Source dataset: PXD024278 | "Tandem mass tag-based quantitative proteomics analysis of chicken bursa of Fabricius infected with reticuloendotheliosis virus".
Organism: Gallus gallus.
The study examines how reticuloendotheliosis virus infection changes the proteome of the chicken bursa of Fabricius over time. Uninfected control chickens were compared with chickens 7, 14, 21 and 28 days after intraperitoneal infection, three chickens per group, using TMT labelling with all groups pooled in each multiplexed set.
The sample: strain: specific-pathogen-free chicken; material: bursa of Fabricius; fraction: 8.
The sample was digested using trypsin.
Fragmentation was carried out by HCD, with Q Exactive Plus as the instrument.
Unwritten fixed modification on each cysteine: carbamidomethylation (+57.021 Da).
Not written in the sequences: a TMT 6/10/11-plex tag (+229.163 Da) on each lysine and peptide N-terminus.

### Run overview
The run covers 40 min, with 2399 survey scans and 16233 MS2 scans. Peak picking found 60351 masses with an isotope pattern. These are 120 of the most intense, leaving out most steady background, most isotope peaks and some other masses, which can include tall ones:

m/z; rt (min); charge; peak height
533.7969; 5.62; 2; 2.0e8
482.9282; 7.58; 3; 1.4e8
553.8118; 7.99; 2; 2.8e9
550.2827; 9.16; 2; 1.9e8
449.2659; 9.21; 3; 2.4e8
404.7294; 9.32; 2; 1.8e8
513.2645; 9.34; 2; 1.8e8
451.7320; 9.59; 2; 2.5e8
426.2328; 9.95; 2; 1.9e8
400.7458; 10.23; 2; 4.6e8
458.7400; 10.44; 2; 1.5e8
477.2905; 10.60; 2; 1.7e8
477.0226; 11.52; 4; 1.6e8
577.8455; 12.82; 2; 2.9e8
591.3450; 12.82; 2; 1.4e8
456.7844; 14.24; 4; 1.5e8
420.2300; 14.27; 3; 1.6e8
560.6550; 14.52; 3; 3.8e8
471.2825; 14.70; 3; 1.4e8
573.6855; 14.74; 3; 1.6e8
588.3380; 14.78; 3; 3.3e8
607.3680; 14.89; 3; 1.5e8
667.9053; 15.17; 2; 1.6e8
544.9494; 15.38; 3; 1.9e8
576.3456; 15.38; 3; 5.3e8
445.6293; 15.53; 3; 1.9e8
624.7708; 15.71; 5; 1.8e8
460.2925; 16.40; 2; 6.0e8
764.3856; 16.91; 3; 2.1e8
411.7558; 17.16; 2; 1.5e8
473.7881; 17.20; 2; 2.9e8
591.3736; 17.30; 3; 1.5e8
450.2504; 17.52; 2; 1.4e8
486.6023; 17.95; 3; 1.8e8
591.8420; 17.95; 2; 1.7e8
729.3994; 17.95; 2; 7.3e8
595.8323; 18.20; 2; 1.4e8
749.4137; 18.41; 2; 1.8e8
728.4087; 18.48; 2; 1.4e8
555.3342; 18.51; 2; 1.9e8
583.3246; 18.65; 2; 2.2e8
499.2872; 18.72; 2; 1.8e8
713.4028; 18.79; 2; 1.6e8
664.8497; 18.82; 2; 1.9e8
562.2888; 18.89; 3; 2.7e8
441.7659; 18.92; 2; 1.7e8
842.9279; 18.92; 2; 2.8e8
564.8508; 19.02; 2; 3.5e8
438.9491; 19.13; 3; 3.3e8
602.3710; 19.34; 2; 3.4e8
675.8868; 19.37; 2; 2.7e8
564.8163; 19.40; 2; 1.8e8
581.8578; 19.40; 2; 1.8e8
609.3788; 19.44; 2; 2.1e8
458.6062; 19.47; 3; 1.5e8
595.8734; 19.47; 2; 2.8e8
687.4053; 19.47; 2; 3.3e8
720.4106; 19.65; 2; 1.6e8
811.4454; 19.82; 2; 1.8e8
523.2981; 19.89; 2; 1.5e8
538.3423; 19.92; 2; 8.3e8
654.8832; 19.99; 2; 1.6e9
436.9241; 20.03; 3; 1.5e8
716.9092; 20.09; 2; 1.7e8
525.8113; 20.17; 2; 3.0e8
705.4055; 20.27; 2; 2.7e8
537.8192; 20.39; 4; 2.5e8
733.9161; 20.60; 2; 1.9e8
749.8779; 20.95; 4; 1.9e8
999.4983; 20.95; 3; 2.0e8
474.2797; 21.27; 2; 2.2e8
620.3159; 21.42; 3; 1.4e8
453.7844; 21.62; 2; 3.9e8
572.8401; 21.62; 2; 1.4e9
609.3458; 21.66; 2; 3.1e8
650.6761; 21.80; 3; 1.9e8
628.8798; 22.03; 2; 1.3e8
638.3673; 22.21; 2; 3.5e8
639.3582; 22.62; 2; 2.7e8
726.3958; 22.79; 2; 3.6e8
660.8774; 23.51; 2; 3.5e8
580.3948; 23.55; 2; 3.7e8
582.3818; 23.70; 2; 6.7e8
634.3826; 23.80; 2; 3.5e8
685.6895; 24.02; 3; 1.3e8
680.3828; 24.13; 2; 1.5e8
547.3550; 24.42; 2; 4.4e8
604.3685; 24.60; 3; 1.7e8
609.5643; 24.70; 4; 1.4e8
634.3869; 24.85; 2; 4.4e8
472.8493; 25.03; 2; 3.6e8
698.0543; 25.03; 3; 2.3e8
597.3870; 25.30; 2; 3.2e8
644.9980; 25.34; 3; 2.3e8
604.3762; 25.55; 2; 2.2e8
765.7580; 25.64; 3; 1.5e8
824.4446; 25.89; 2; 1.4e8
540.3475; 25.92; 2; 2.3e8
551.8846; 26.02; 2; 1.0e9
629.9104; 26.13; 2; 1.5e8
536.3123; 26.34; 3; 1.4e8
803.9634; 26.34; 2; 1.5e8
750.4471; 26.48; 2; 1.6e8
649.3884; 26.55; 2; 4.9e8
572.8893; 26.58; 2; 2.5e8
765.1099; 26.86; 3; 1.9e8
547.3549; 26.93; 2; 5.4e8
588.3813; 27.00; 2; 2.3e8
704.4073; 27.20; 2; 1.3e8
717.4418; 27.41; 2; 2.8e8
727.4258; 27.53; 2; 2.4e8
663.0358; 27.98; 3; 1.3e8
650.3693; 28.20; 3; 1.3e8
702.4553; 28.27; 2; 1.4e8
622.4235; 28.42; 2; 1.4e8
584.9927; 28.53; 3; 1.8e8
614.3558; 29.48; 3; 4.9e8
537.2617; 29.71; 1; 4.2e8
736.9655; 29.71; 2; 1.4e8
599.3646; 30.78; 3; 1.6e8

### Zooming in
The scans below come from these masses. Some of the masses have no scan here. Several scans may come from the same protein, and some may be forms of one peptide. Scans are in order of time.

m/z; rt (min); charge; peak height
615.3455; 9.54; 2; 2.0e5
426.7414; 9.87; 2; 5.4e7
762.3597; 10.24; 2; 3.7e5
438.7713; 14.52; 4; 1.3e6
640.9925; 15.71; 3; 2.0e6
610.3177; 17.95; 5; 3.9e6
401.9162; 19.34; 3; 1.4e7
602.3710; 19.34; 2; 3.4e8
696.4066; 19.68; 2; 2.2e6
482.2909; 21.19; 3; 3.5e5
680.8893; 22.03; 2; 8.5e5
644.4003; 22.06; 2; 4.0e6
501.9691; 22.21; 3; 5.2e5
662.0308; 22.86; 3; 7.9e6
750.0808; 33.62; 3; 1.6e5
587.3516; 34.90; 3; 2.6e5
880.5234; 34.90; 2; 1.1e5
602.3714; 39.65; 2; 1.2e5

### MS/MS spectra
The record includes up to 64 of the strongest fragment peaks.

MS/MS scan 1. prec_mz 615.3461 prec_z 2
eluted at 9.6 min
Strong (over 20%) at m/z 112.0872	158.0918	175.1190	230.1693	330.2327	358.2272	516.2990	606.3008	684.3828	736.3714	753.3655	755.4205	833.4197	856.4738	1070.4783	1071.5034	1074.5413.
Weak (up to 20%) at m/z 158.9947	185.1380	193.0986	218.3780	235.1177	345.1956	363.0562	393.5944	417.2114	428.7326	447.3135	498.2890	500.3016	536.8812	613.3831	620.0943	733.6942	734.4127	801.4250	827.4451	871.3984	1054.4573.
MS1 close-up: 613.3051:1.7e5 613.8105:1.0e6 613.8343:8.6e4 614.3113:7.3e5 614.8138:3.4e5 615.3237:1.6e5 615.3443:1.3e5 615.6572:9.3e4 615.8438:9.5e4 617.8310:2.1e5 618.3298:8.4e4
Marked peaks: none
Interpretation: unknown

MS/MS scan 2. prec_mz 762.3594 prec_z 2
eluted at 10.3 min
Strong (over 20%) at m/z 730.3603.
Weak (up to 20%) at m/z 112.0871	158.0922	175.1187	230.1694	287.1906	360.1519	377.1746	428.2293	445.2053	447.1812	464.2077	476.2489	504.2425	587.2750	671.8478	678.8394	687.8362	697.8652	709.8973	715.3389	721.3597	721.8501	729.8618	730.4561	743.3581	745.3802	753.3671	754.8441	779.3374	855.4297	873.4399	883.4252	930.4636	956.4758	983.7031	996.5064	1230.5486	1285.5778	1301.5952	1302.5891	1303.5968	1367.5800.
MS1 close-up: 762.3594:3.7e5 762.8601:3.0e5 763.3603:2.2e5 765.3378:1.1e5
Marked peaks: 175.1187 is y1 +R, 377.1746 is y3 +SD, 464.2077 is y4 +S, 745.3802 is y7 +PAL, 873.4399 is y8 +Q, 287.1906 is b1 +G, 504.2425 is b3 +GC, 779.3374 is b5 +M[+15.9949]Q, 158.0922 is y1-NH3, 360.1519 is y3-NH3, 447.1812 is y4-NH3, 855.4297 is y8-H2O, 956.4758 is y9-CH4SO, 587.2750 is b4-CH4SO, 715.3389 is b5-CH4SO, 883.4252 is b7-CH4SO, 996.5064 is b8-CH4SO, 476.2489 is a3, 730.3603 is parent-CH4SO^2, 112.0871 is immonium R-NH3, 230.1694 is tag ion
Interpretation: GGCM[+15.9949]QPALSSDR
Estimated confidence: 0.95

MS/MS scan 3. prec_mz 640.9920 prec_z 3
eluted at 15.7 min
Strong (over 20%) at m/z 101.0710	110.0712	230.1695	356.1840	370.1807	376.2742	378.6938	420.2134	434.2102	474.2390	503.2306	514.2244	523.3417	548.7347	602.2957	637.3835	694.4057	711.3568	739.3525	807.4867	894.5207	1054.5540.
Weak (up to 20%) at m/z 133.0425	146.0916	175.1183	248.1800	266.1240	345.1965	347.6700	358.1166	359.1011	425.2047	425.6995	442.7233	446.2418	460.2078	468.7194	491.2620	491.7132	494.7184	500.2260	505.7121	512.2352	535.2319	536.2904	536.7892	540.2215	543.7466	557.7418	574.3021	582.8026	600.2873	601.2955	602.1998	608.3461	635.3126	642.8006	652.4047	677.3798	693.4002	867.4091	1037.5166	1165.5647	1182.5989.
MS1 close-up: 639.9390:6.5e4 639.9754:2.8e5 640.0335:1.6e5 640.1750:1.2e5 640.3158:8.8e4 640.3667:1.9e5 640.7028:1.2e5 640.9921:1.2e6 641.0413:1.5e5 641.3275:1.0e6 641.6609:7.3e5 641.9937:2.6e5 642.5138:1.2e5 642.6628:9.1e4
Marked peaks: 376.2742 is y1 +K, 523.3417 is y2 +F, 637.3835 is y3 +N, 694.4057 is y4 +G, 807.4867 is y5 +L, 894.5207 is y6 +S, 1054.5540 is y7 +C, 1182.5989 is y8 +Q, 345.1965 is b1 +D, 474.2390 is b2 +E, 602.2957 is b3 +Q, 739.3525 is b4 +H, 370.1807 is b4^2, 867.4091 is b5 +Q, 434.2102 is b5^2, 514.2244 is b6^2 +C, 557.7418 is b7^2 +S, 642.8006 is b9^2 +LG, 677.3798 is y4-NH3, 1037.5166 is y7-NH3, 582.8026 is y8-H2O^2, 425.2047 is b5-H2O^2, 425.6995 is b5-NH3^2, 505.7121 is b6-NH3^2, 548.7347 is b7-H2O^2, 446.2418 is a2, 574.3021 is a3, 711.3568 is a4, 635.3126 is parent-NH3^3, 266.1240 is int. QH, 101.0710 is immonium Q, 110.0712 is immonium H, 133.0425 is immonium C(cam), 230.1695 is tag ion
Interpretation: DEQHQCSLGNFK
Estimated confidence: 0.99

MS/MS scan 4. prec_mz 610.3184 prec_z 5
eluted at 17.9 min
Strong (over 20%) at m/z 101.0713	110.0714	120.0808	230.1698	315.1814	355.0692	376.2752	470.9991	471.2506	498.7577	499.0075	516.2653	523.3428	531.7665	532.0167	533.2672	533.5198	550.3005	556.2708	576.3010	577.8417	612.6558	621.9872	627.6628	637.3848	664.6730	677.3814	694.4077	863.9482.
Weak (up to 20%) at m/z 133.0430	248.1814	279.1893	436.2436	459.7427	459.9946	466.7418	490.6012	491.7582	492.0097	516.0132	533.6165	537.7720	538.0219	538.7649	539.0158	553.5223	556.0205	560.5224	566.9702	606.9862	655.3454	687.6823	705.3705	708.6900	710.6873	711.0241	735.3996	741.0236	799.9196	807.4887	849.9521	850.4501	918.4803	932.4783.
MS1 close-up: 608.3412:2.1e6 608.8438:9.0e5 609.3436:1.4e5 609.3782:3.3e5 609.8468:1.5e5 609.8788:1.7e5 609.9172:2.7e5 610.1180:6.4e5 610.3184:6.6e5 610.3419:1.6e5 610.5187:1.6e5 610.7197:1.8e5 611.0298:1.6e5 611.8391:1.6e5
Marked peaks: 376.2752 is y1 +K, 523.3428 is y2 +F, 637.3848 is y3 +N, 694.4077 is y4 +G, 807.4887 is y5 +L, 315.1814 is b3^2 +RQD, 436.2436 is b5^2 +LE, 550.3005 is b7^2 +VE, 735.3996 is b10^2 +VRD, 490.6012 is b10^3, 799.9196 is b11^2 +E, 533.6165 is b11^3, 863.9482 is b12^2 +Q, 576.3010 is b12^3, 932.4783 is b13^2 +H, 621.9872 is b13^3, 664.6730 is b14^3 +Q, 677.3814 is y4-NH3, 101.0713 is immonium Q, 110.0714 is immonium H, 120.0808 is immonium F, 133.0430 is immonium C(cam), 230.1698 is tag ion
Interpretation: RQDLEVEVRDEQHQCSLGNFK isolated at M+2
Estimated confidence: 0.99

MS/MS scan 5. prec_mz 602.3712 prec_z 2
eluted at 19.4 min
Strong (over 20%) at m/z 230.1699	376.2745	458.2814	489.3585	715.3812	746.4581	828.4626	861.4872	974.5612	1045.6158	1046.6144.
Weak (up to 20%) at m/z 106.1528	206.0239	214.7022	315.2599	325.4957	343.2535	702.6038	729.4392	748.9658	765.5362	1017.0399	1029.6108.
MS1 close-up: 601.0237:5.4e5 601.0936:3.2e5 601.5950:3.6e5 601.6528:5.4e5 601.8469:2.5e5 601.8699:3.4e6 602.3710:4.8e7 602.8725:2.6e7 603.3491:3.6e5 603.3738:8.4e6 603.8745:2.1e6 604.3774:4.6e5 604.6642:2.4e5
Marked peaks: 376.2745 is y1 +K, 489.3585 is y2 +L, 746.4581 is y5 +ADA, 861.4872 is y6 +D, 343.2535 is b1 +L, 458.2814 is b2 +D, 715.3812 is b5 +ADA, 828.4626 is b6 +L, 729.4392 is y5-NH3, 315.2599 is a1, 230.1699 is tag ion
Interpretation: LDADALK
Estimated confidence: 0.90

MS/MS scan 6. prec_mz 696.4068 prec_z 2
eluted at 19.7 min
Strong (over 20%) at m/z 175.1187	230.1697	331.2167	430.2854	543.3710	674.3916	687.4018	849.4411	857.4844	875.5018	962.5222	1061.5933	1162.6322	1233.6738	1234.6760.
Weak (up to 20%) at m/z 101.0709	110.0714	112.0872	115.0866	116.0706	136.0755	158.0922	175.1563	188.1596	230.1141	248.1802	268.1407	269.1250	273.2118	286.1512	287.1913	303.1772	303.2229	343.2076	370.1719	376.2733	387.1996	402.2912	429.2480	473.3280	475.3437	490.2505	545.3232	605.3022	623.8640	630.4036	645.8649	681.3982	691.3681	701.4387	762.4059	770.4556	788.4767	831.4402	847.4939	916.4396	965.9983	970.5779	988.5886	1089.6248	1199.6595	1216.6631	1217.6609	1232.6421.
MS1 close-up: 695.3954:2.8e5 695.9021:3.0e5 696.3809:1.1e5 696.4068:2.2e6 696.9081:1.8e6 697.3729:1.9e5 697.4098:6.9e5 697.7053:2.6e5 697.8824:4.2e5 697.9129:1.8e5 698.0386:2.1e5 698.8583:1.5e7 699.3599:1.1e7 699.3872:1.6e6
Marked peaks: 175.1187 is y1 +R, 303.1772 is y2 +Q, 691.3681 is y6, 762.4059 is y7 +A, 849.4411 is y8 +S, 962.5222 is y9 +L, 1061.5933 is y10 +V, 331.2167 is b1 +T, 430.2854 is b2 +V, 543.3710 is b3 +L, 630.4036 is b4 +S, 701.4387 is b5 +A, 788.4767 is b6 +S, 875.5018 is b7 +S, 988.5886 is b8 +L, 1089.6248 is b9 +T, 158.0922 is y1-NH3, 286.1512 is y2-NH3, 387.1996 is y3-NH3, 831.4402 is y8-H2O, 770.4556 is b6-H2O, 857.4844 is b7-H2O, 970.5779 is b8-H2O, 303.2229 is a1, 402.2912 is a2, 687.4018 is parent-H2O^2, 230.1141 is int. TQ, 101.0709 is immonium Q, 112.0872 is immonium R-NH3, 230.1697 is tag ion
Interpretation: TVLSASSLTQR
Estimated confidence: 0.99

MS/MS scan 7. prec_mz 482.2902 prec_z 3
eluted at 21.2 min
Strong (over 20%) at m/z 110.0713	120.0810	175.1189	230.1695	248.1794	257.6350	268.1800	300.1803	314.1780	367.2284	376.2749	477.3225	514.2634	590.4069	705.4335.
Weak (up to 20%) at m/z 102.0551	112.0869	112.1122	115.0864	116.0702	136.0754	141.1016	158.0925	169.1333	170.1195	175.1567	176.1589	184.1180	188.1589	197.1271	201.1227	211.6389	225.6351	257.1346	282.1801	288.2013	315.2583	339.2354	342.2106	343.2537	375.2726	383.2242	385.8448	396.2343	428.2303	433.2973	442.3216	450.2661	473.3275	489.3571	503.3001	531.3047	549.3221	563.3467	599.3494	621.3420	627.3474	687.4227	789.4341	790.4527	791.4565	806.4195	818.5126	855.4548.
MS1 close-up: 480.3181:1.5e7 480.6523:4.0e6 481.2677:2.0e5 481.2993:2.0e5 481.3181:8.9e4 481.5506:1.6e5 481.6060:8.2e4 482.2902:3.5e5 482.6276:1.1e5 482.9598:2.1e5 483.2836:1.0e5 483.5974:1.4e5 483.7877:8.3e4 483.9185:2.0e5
Marked peaks: 376.2749 is y1 +K, 477.3225 is y2 +T, 590.4069 is y3 +L, 705.4335 is y4 +D, 818.5126 is y5 +L, 367.2284 is b1 +H, 184.1180 is b1^2, 514.2634 is b2 +M[+15.9949], 257.6350 is b2^2, 627.3474 is b3 +L, 314.1780 is b3^2, 855.4548 is b5 +LD, 428.2303 is b5^2, 687.4227 is y4-H2O, 531.3047 is y7-NH3^2, 450.2661 is b2-CH4SO, 563.3467 is b3-CH4SO, 791.4565 is b5-CH4SO, 339.2354 is a1, 599.3494 is a3, 110.0713 is immonium H, 230.1695 is tag ion
Interpretation: HM[+15.9949]LLDLTK
Estimated confidence: 0.99

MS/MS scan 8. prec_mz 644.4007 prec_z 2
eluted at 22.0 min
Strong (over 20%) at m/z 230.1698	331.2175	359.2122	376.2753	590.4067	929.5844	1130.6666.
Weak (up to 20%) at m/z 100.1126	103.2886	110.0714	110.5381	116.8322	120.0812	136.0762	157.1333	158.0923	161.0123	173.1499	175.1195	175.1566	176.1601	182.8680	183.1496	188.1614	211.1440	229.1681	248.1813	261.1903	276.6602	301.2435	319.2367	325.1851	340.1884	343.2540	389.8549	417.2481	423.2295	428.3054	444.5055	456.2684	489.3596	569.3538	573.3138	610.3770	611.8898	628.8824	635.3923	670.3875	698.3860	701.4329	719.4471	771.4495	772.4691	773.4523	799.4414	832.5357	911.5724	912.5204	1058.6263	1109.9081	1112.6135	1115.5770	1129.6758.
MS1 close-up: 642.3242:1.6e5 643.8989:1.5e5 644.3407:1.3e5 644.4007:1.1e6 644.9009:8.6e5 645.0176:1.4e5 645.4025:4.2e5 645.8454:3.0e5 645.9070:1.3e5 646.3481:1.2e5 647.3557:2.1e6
Marked peaks: 376.2753 is y1 +K, 489.3596 is y2 +L, 590.4067 is y3 +T, 719.4471 is y4 +E, 832.5357 is y5 +L, 929.5844 is y6 +P, 359.2122 is b1 +E, 456.2684 is b2 +P, 569.3538 is b3 +L, 698.3860 is b4 +E, 799.4414 is b5 +T, 912.5204 is b6 +L, 701.4329 is y4-H2O, 911.5724 is y6-H2O, 331.2175 is a1, 771.4495 is a5, 635.3923 is parent-H2O^2, 183.1496 is int. PL-CO, 211.1440 is int. PL, 340.1884 is int. PLE, 230.1698 is tag ion
Interpretation: EPLETLK
Estimated confidence: 0.90

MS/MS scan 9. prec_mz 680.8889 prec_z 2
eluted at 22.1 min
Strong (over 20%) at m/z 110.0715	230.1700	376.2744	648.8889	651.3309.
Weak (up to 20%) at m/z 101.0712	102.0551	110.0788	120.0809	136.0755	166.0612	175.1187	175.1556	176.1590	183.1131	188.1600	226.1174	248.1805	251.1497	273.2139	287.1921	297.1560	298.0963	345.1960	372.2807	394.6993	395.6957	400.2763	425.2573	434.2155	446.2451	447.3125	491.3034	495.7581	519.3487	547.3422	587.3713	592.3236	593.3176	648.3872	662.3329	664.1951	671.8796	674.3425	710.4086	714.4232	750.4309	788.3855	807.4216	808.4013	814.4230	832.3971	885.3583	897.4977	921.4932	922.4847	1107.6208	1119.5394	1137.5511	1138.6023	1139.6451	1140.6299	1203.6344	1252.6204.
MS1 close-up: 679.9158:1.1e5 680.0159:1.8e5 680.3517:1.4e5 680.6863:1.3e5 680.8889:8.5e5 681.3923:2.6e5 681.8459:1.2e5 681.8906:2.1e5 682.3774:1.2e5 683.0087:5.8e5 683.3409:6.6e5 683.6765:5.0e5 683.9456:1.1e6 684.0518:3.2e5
Marked peaks: 376.2744 is y1 +K, 447.3125 is y2 +A, 814.4230 is y5 +YGM[+15.9949], 287.1921 is b1 +G, 400.2763 is b2 +I, 547.3422 is b3 +F, 710.4086 is b4 +Y, 587.3713 is y4-CH4SO, 750.4309 is y5-CH4SO, 897.4977 is y6-CH4SO, 372.2807 is a2, 519.3487 is a3, 648.8889 is parent-CH4SO^2, 671.8796 is parent-H2O^2, 120.0809 is immonium F, 136.0755 is immonium Y, 230.1700 is tag ion
Interpretation: GIFYGM[+15.9949]AK
Estimated confidence: 0.80
Alternative assignments: none of these (prob. 0.20)

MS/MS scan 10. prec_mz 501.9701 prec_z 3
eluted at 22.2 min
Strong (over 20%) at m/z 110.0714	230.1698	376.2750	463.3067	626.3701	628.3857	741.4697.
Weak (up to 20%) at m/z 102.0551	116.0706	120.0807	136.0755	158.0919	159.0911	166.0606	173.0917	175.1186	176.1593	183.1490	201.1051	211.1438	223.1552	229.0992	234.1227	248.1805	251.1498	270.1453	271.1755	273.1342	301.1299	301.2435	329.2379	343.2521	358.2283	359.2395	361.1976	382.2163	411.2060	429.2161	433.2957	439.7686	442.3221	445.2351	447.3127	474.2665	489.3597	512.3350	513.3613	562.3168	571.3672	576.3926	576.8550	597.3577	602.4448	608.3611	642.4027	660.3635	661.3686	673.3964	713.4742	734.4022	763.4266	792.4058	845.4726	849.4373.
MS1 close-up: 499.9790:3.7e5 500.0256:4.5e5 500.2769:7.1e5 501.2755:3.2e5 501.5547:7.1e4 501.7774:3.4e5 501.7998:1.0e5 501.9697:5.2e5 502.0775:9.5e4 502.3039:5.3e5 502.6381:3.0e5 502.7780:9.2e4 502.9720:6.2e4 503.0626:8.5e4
Marked peaks: 376.2750 is y1 +K, 463.3067 is y2 +S, 626.3701 is y3 +Y, 763.4266 is y4 +H, 382.2163 is y4^2, 329.2379 is b1 +V, 442.3221 is b2 +L, 513.3613 is b3 +A, 628.3857 is b4 +D, 741.4697 is b5 +L, 439.7686 is b6^2 +H, 608.3611 is y3-H2O, 301.2435 is a1, 713.4742 is a5, 223.1552 is int. LH-CO, 251.1498 is int. LH, 273.1342 is int. HY-CO, 301.1299 is int. HY, 110.0714 is immonium H, 136.0755 is immonium Y, 230.1698 is tag ion
Interpretation: VLADLHYSK
Estimated confidence: 0.99

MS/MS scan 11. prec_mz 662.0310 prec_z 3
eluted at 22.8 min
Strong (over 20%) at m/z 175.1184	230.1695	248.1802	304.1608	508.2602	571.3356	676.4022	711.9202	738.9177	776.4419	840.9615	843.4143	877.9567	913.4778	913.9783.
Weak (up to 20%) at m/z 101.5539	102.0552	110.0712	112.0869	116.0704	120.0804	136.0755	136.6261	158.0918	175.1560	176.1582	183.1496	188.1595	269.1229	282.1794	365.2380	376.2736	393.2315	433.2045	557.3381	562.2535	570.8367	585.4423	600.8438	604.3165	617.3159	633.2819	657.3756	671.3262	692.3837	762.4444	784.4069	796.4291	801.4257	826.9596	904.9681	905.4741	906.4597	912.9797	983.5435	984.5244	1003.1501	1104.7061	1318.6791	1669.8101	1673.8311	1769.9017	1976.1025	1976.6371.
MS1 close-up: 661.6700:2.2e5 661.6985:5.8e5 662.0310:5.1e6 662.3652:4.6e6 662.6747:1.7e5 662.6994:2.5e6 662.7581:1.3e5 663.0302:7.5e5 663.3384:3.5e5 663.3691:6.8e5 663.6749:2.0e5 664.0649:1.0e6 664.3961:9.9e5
Marked peaks: 175.1184 is y1 +R, 304.1608 is y2 +E, 433.2045 is y3 +E, 562.2535 is y4 +E, 633.2819 is y5 +A, 843.4143 is y7 +PI, 600.8438 is y8^2 +K, 657.3756 is y9^2 +L, 738.9177 is y10^2 +Y, 796.4291 is y11^2 +D, 393.2315 is b1 +Y, 508.2602 is b2 +D, 671.3262 is b3 +Y, 784.4069 is b4 +L, 571.3356 is b5^2 +K, 676.4022 is b7^2 +PI, 711.9202 is b8^2 +A, 776.4419 is b9^2 +E, 840.9615 is b10^2 +E, 905.4741 is b11^2 +E, 158.0918 is y1-NH3, 365.2380 is a1, 282.1794 is int. PIA, 102.0552 is immonium E, 112.0869 is immonium R-NH3, 136.0755 is immonium Y, 230.1695 is tag ion
Interpretation: YDYLKPIAEEER
Estimated confidence: 0.99

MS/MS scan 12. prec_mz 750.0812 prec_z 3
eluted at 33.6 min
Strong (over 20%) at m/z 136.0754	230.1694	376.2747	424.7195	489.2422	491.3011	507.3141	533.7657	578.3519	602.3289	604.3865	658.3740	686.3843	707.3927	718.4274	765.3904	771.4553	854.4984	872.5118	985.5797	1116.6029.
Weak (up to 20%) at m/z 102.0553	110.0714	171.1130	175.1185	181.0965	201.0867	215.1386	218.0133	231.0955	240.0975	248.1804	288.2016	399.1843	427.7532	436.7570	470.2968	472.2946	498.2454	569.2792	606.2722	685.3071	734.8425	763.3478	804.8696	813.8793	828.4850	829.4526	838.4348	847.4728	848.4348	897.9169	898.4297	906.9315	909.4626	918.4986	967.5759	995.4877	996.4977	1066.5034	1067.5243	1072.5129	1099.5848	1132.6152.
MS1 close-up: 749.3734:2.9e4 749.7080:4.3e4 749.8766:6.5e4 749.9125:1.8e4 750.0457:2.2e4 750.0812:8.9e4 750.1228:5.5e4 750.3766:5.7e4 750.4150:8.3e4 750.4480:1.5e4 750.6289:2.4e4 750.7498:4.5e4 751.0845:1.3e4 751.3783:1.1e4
Marked peaks: 376.2747 is y1 +K, 491.3011 is y2 +D, 604.3865 is y3 +L, 718.4274 is y4 +N, 847.4728 is y5 +E, 918.4986 is y6 +A, 1116.6029 is y8 +PT, 472.2946 is b2 +LE, 658.3740 is b3 +W, 771.4553 is b4 +L, 872.5118 is b5 +T, 985.5797 is b6 +L, 1132.6152 is b7 +M[+15.9949], 829.4526 is y5-H2O, 1099.5848 is y8-NH3, 854.4984 is b5-H2O, 967.5759 is b6-H2O, 399.1843 is int. PTAE, 102.0553 is immonium E, 230.1694 is tag ion
Interpretation: LEWLTLM[+15.9949]PTAENLDK
Estimated confidence: 0.99

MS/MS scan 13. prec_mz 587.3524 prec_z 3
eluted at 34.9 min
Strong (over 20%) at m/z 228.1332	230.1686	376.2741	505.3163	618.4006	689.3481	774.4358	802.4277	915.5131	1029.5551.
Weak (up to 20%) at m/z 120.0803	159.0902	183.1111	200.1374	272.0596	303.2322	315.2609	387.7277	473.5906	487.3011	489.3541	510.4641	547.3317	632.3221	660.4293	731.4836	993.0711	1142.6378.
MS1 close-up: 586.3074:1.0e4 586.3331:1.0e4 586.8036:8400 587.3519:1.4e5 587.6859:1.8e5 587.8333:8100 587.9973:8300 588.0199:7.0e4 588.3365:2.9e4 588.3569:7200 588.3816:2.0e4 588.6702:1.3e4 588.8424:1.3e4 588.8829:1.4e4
Marked peaks: 376.2741 is y1 +K, 505.3163 is y2 +E, 618.4006 is y3 +L, 731.4836 is y4 +I, 632.3221 is b3 +LCE, 689.3481 is b4 +G, 802.4277 is b5 +I, 915.5131 is b6 +L, 1029.5551 is b7 +N, 1142.6378 is b8 +I, 487.3011 is y2-H2O, 315.2609 is a1, 774.4358 is a5, 200.1374 is int. LN-CO, 228.1332 is int. LN, 230.1686 is tag ion
Interpretation: LCEGILNILEK
Estimated confidence: 0.99

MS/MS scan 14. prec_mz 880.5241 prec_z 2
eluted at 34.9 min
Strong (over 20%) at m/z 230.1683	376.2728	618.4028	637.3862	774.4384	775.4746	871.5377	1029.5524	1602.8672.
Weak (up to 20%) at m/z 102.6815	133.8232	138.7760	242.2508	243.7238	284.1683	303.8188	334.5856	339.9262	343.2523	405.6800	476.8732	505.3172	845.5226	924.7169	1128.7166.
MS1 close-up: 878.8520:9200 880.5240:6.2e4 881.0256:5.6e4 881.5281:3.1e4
The same neutral mass as scan 13, at another charge and at about the same time. The peaks in common include scan 13's b7, y1, y2 and y3.
Marked peaks: 376.2728 is y1 +K, 505.3172 is y2 +E, 618.4028 is y3 +L, 845.5226 is y5 +NI, 1128.7166 is y8 +GIL, 343.2523 is b1 +L, 1029.5524 is b7, 230.1683 is tag ion
Interpretation: LCEGILNILEK
Estimated confidence: 0.95

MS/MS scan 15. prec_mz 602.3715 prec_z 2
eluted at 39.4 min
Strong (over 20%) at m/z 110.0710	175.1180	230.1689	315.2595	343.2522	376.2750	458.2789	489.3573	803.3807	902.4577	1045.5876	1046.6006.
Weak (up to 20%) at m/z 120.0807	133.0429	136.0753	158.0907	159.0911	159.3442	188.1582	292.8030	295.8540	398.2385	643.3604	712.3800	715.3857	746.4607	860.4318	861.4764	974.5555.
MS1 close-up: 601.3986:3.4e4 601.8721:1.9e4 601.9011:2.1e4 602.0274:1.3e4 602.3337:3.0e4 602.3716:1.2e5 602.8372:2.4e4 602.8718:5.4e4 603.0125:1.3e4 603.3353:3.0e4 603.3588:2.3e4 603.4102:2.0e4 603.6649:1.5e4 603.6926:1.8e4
The same precursor as scan 5, but 20 min later. Shared peaks include scan 5's b1, b2, b5, y1, y2, y5 and y6.
Marked peaks: 376.2750 is y1 +K, 489.3573 is y2 +L, 746.4607 is y5 +ADA, 861.4764 is y6 +D, 343.2522 is b1 +L, 458.2789 is b2 +D, 715.3857 is b5 +ADA, 315.2595 is a1, 230.1689 is tag ion
Interpretation: LDADALK
Estimated confidence: 0.90

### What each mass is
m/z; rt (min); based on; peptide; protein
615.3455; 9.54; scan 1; unknown; -
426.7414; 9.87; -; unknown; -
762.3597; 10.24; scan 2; GGCM[+15.9949]QPALSSDR; POLR1A
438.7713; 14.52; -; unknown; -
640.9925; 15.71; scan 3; DEQHQCSLGNFK; ESYT2
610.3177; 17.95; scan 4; RQDLEVEVRDEQHQCSLGNFK isolated at M+2; ESYT2
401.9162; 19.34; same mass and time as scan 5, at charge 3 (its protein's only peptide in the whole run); LDADALK; CCDC39 (rests on one peptide)
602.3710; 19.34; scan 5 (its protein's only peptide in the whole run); LDADALK; CCDC39 (rests on one peptide)
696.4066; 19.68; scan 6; TVLSASSLTQR; POLR1A
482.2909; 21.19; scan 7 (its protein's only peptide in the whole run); HM[+15.9949]LLDLTK; DUF5577 domain-containing protein (A0A8V0Y694) (rests on one peptide)
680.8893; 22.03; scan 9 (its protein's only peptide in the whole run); GIFYGM[+15.9949]AK (uncertain); ABCC3, if the peptide is right (rests on one peptide)
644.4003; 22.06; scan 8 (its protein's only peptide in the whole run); EPLETLK; MTARC1 (rests on one peptide)
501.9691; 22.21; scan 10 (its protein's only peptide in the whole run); VLADLHYSK; EDRF1 (rests on one peptide)
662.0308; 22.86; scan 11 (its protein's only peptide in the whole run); YDYLKPIAEEER; ATP5I (rests on one peptide)
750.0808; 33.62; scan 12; LEWLTLM[+15.9949]PTAENLDK; ESYT2
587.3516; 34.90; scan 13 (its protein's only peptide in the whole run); LCEGILNILEK; RIC8B (rests on one peptide)
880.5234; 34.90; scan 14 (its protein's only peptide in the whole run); LCEGILNILEK; RIC8B (rests on one peptide)
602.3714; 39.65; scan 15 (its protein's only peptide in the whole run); LDADALK; CCDC39 (rests on one peptide)

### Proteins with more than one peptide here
- Scans 2 and 6: 2 peptides of DNA-directed RNA polymerase subunit (POLR1A, A0A8V0ZAD3). These scans cover residues 507-517 and 1179-1190 of its 1710 residues.
- Scans 3, 4 and 12: 3 peptides of Extended synaptotagmin 2 (ESYT2, A0A1D5P2W2). These scans cover residues 435-449 and 550-570 of its 879 residues.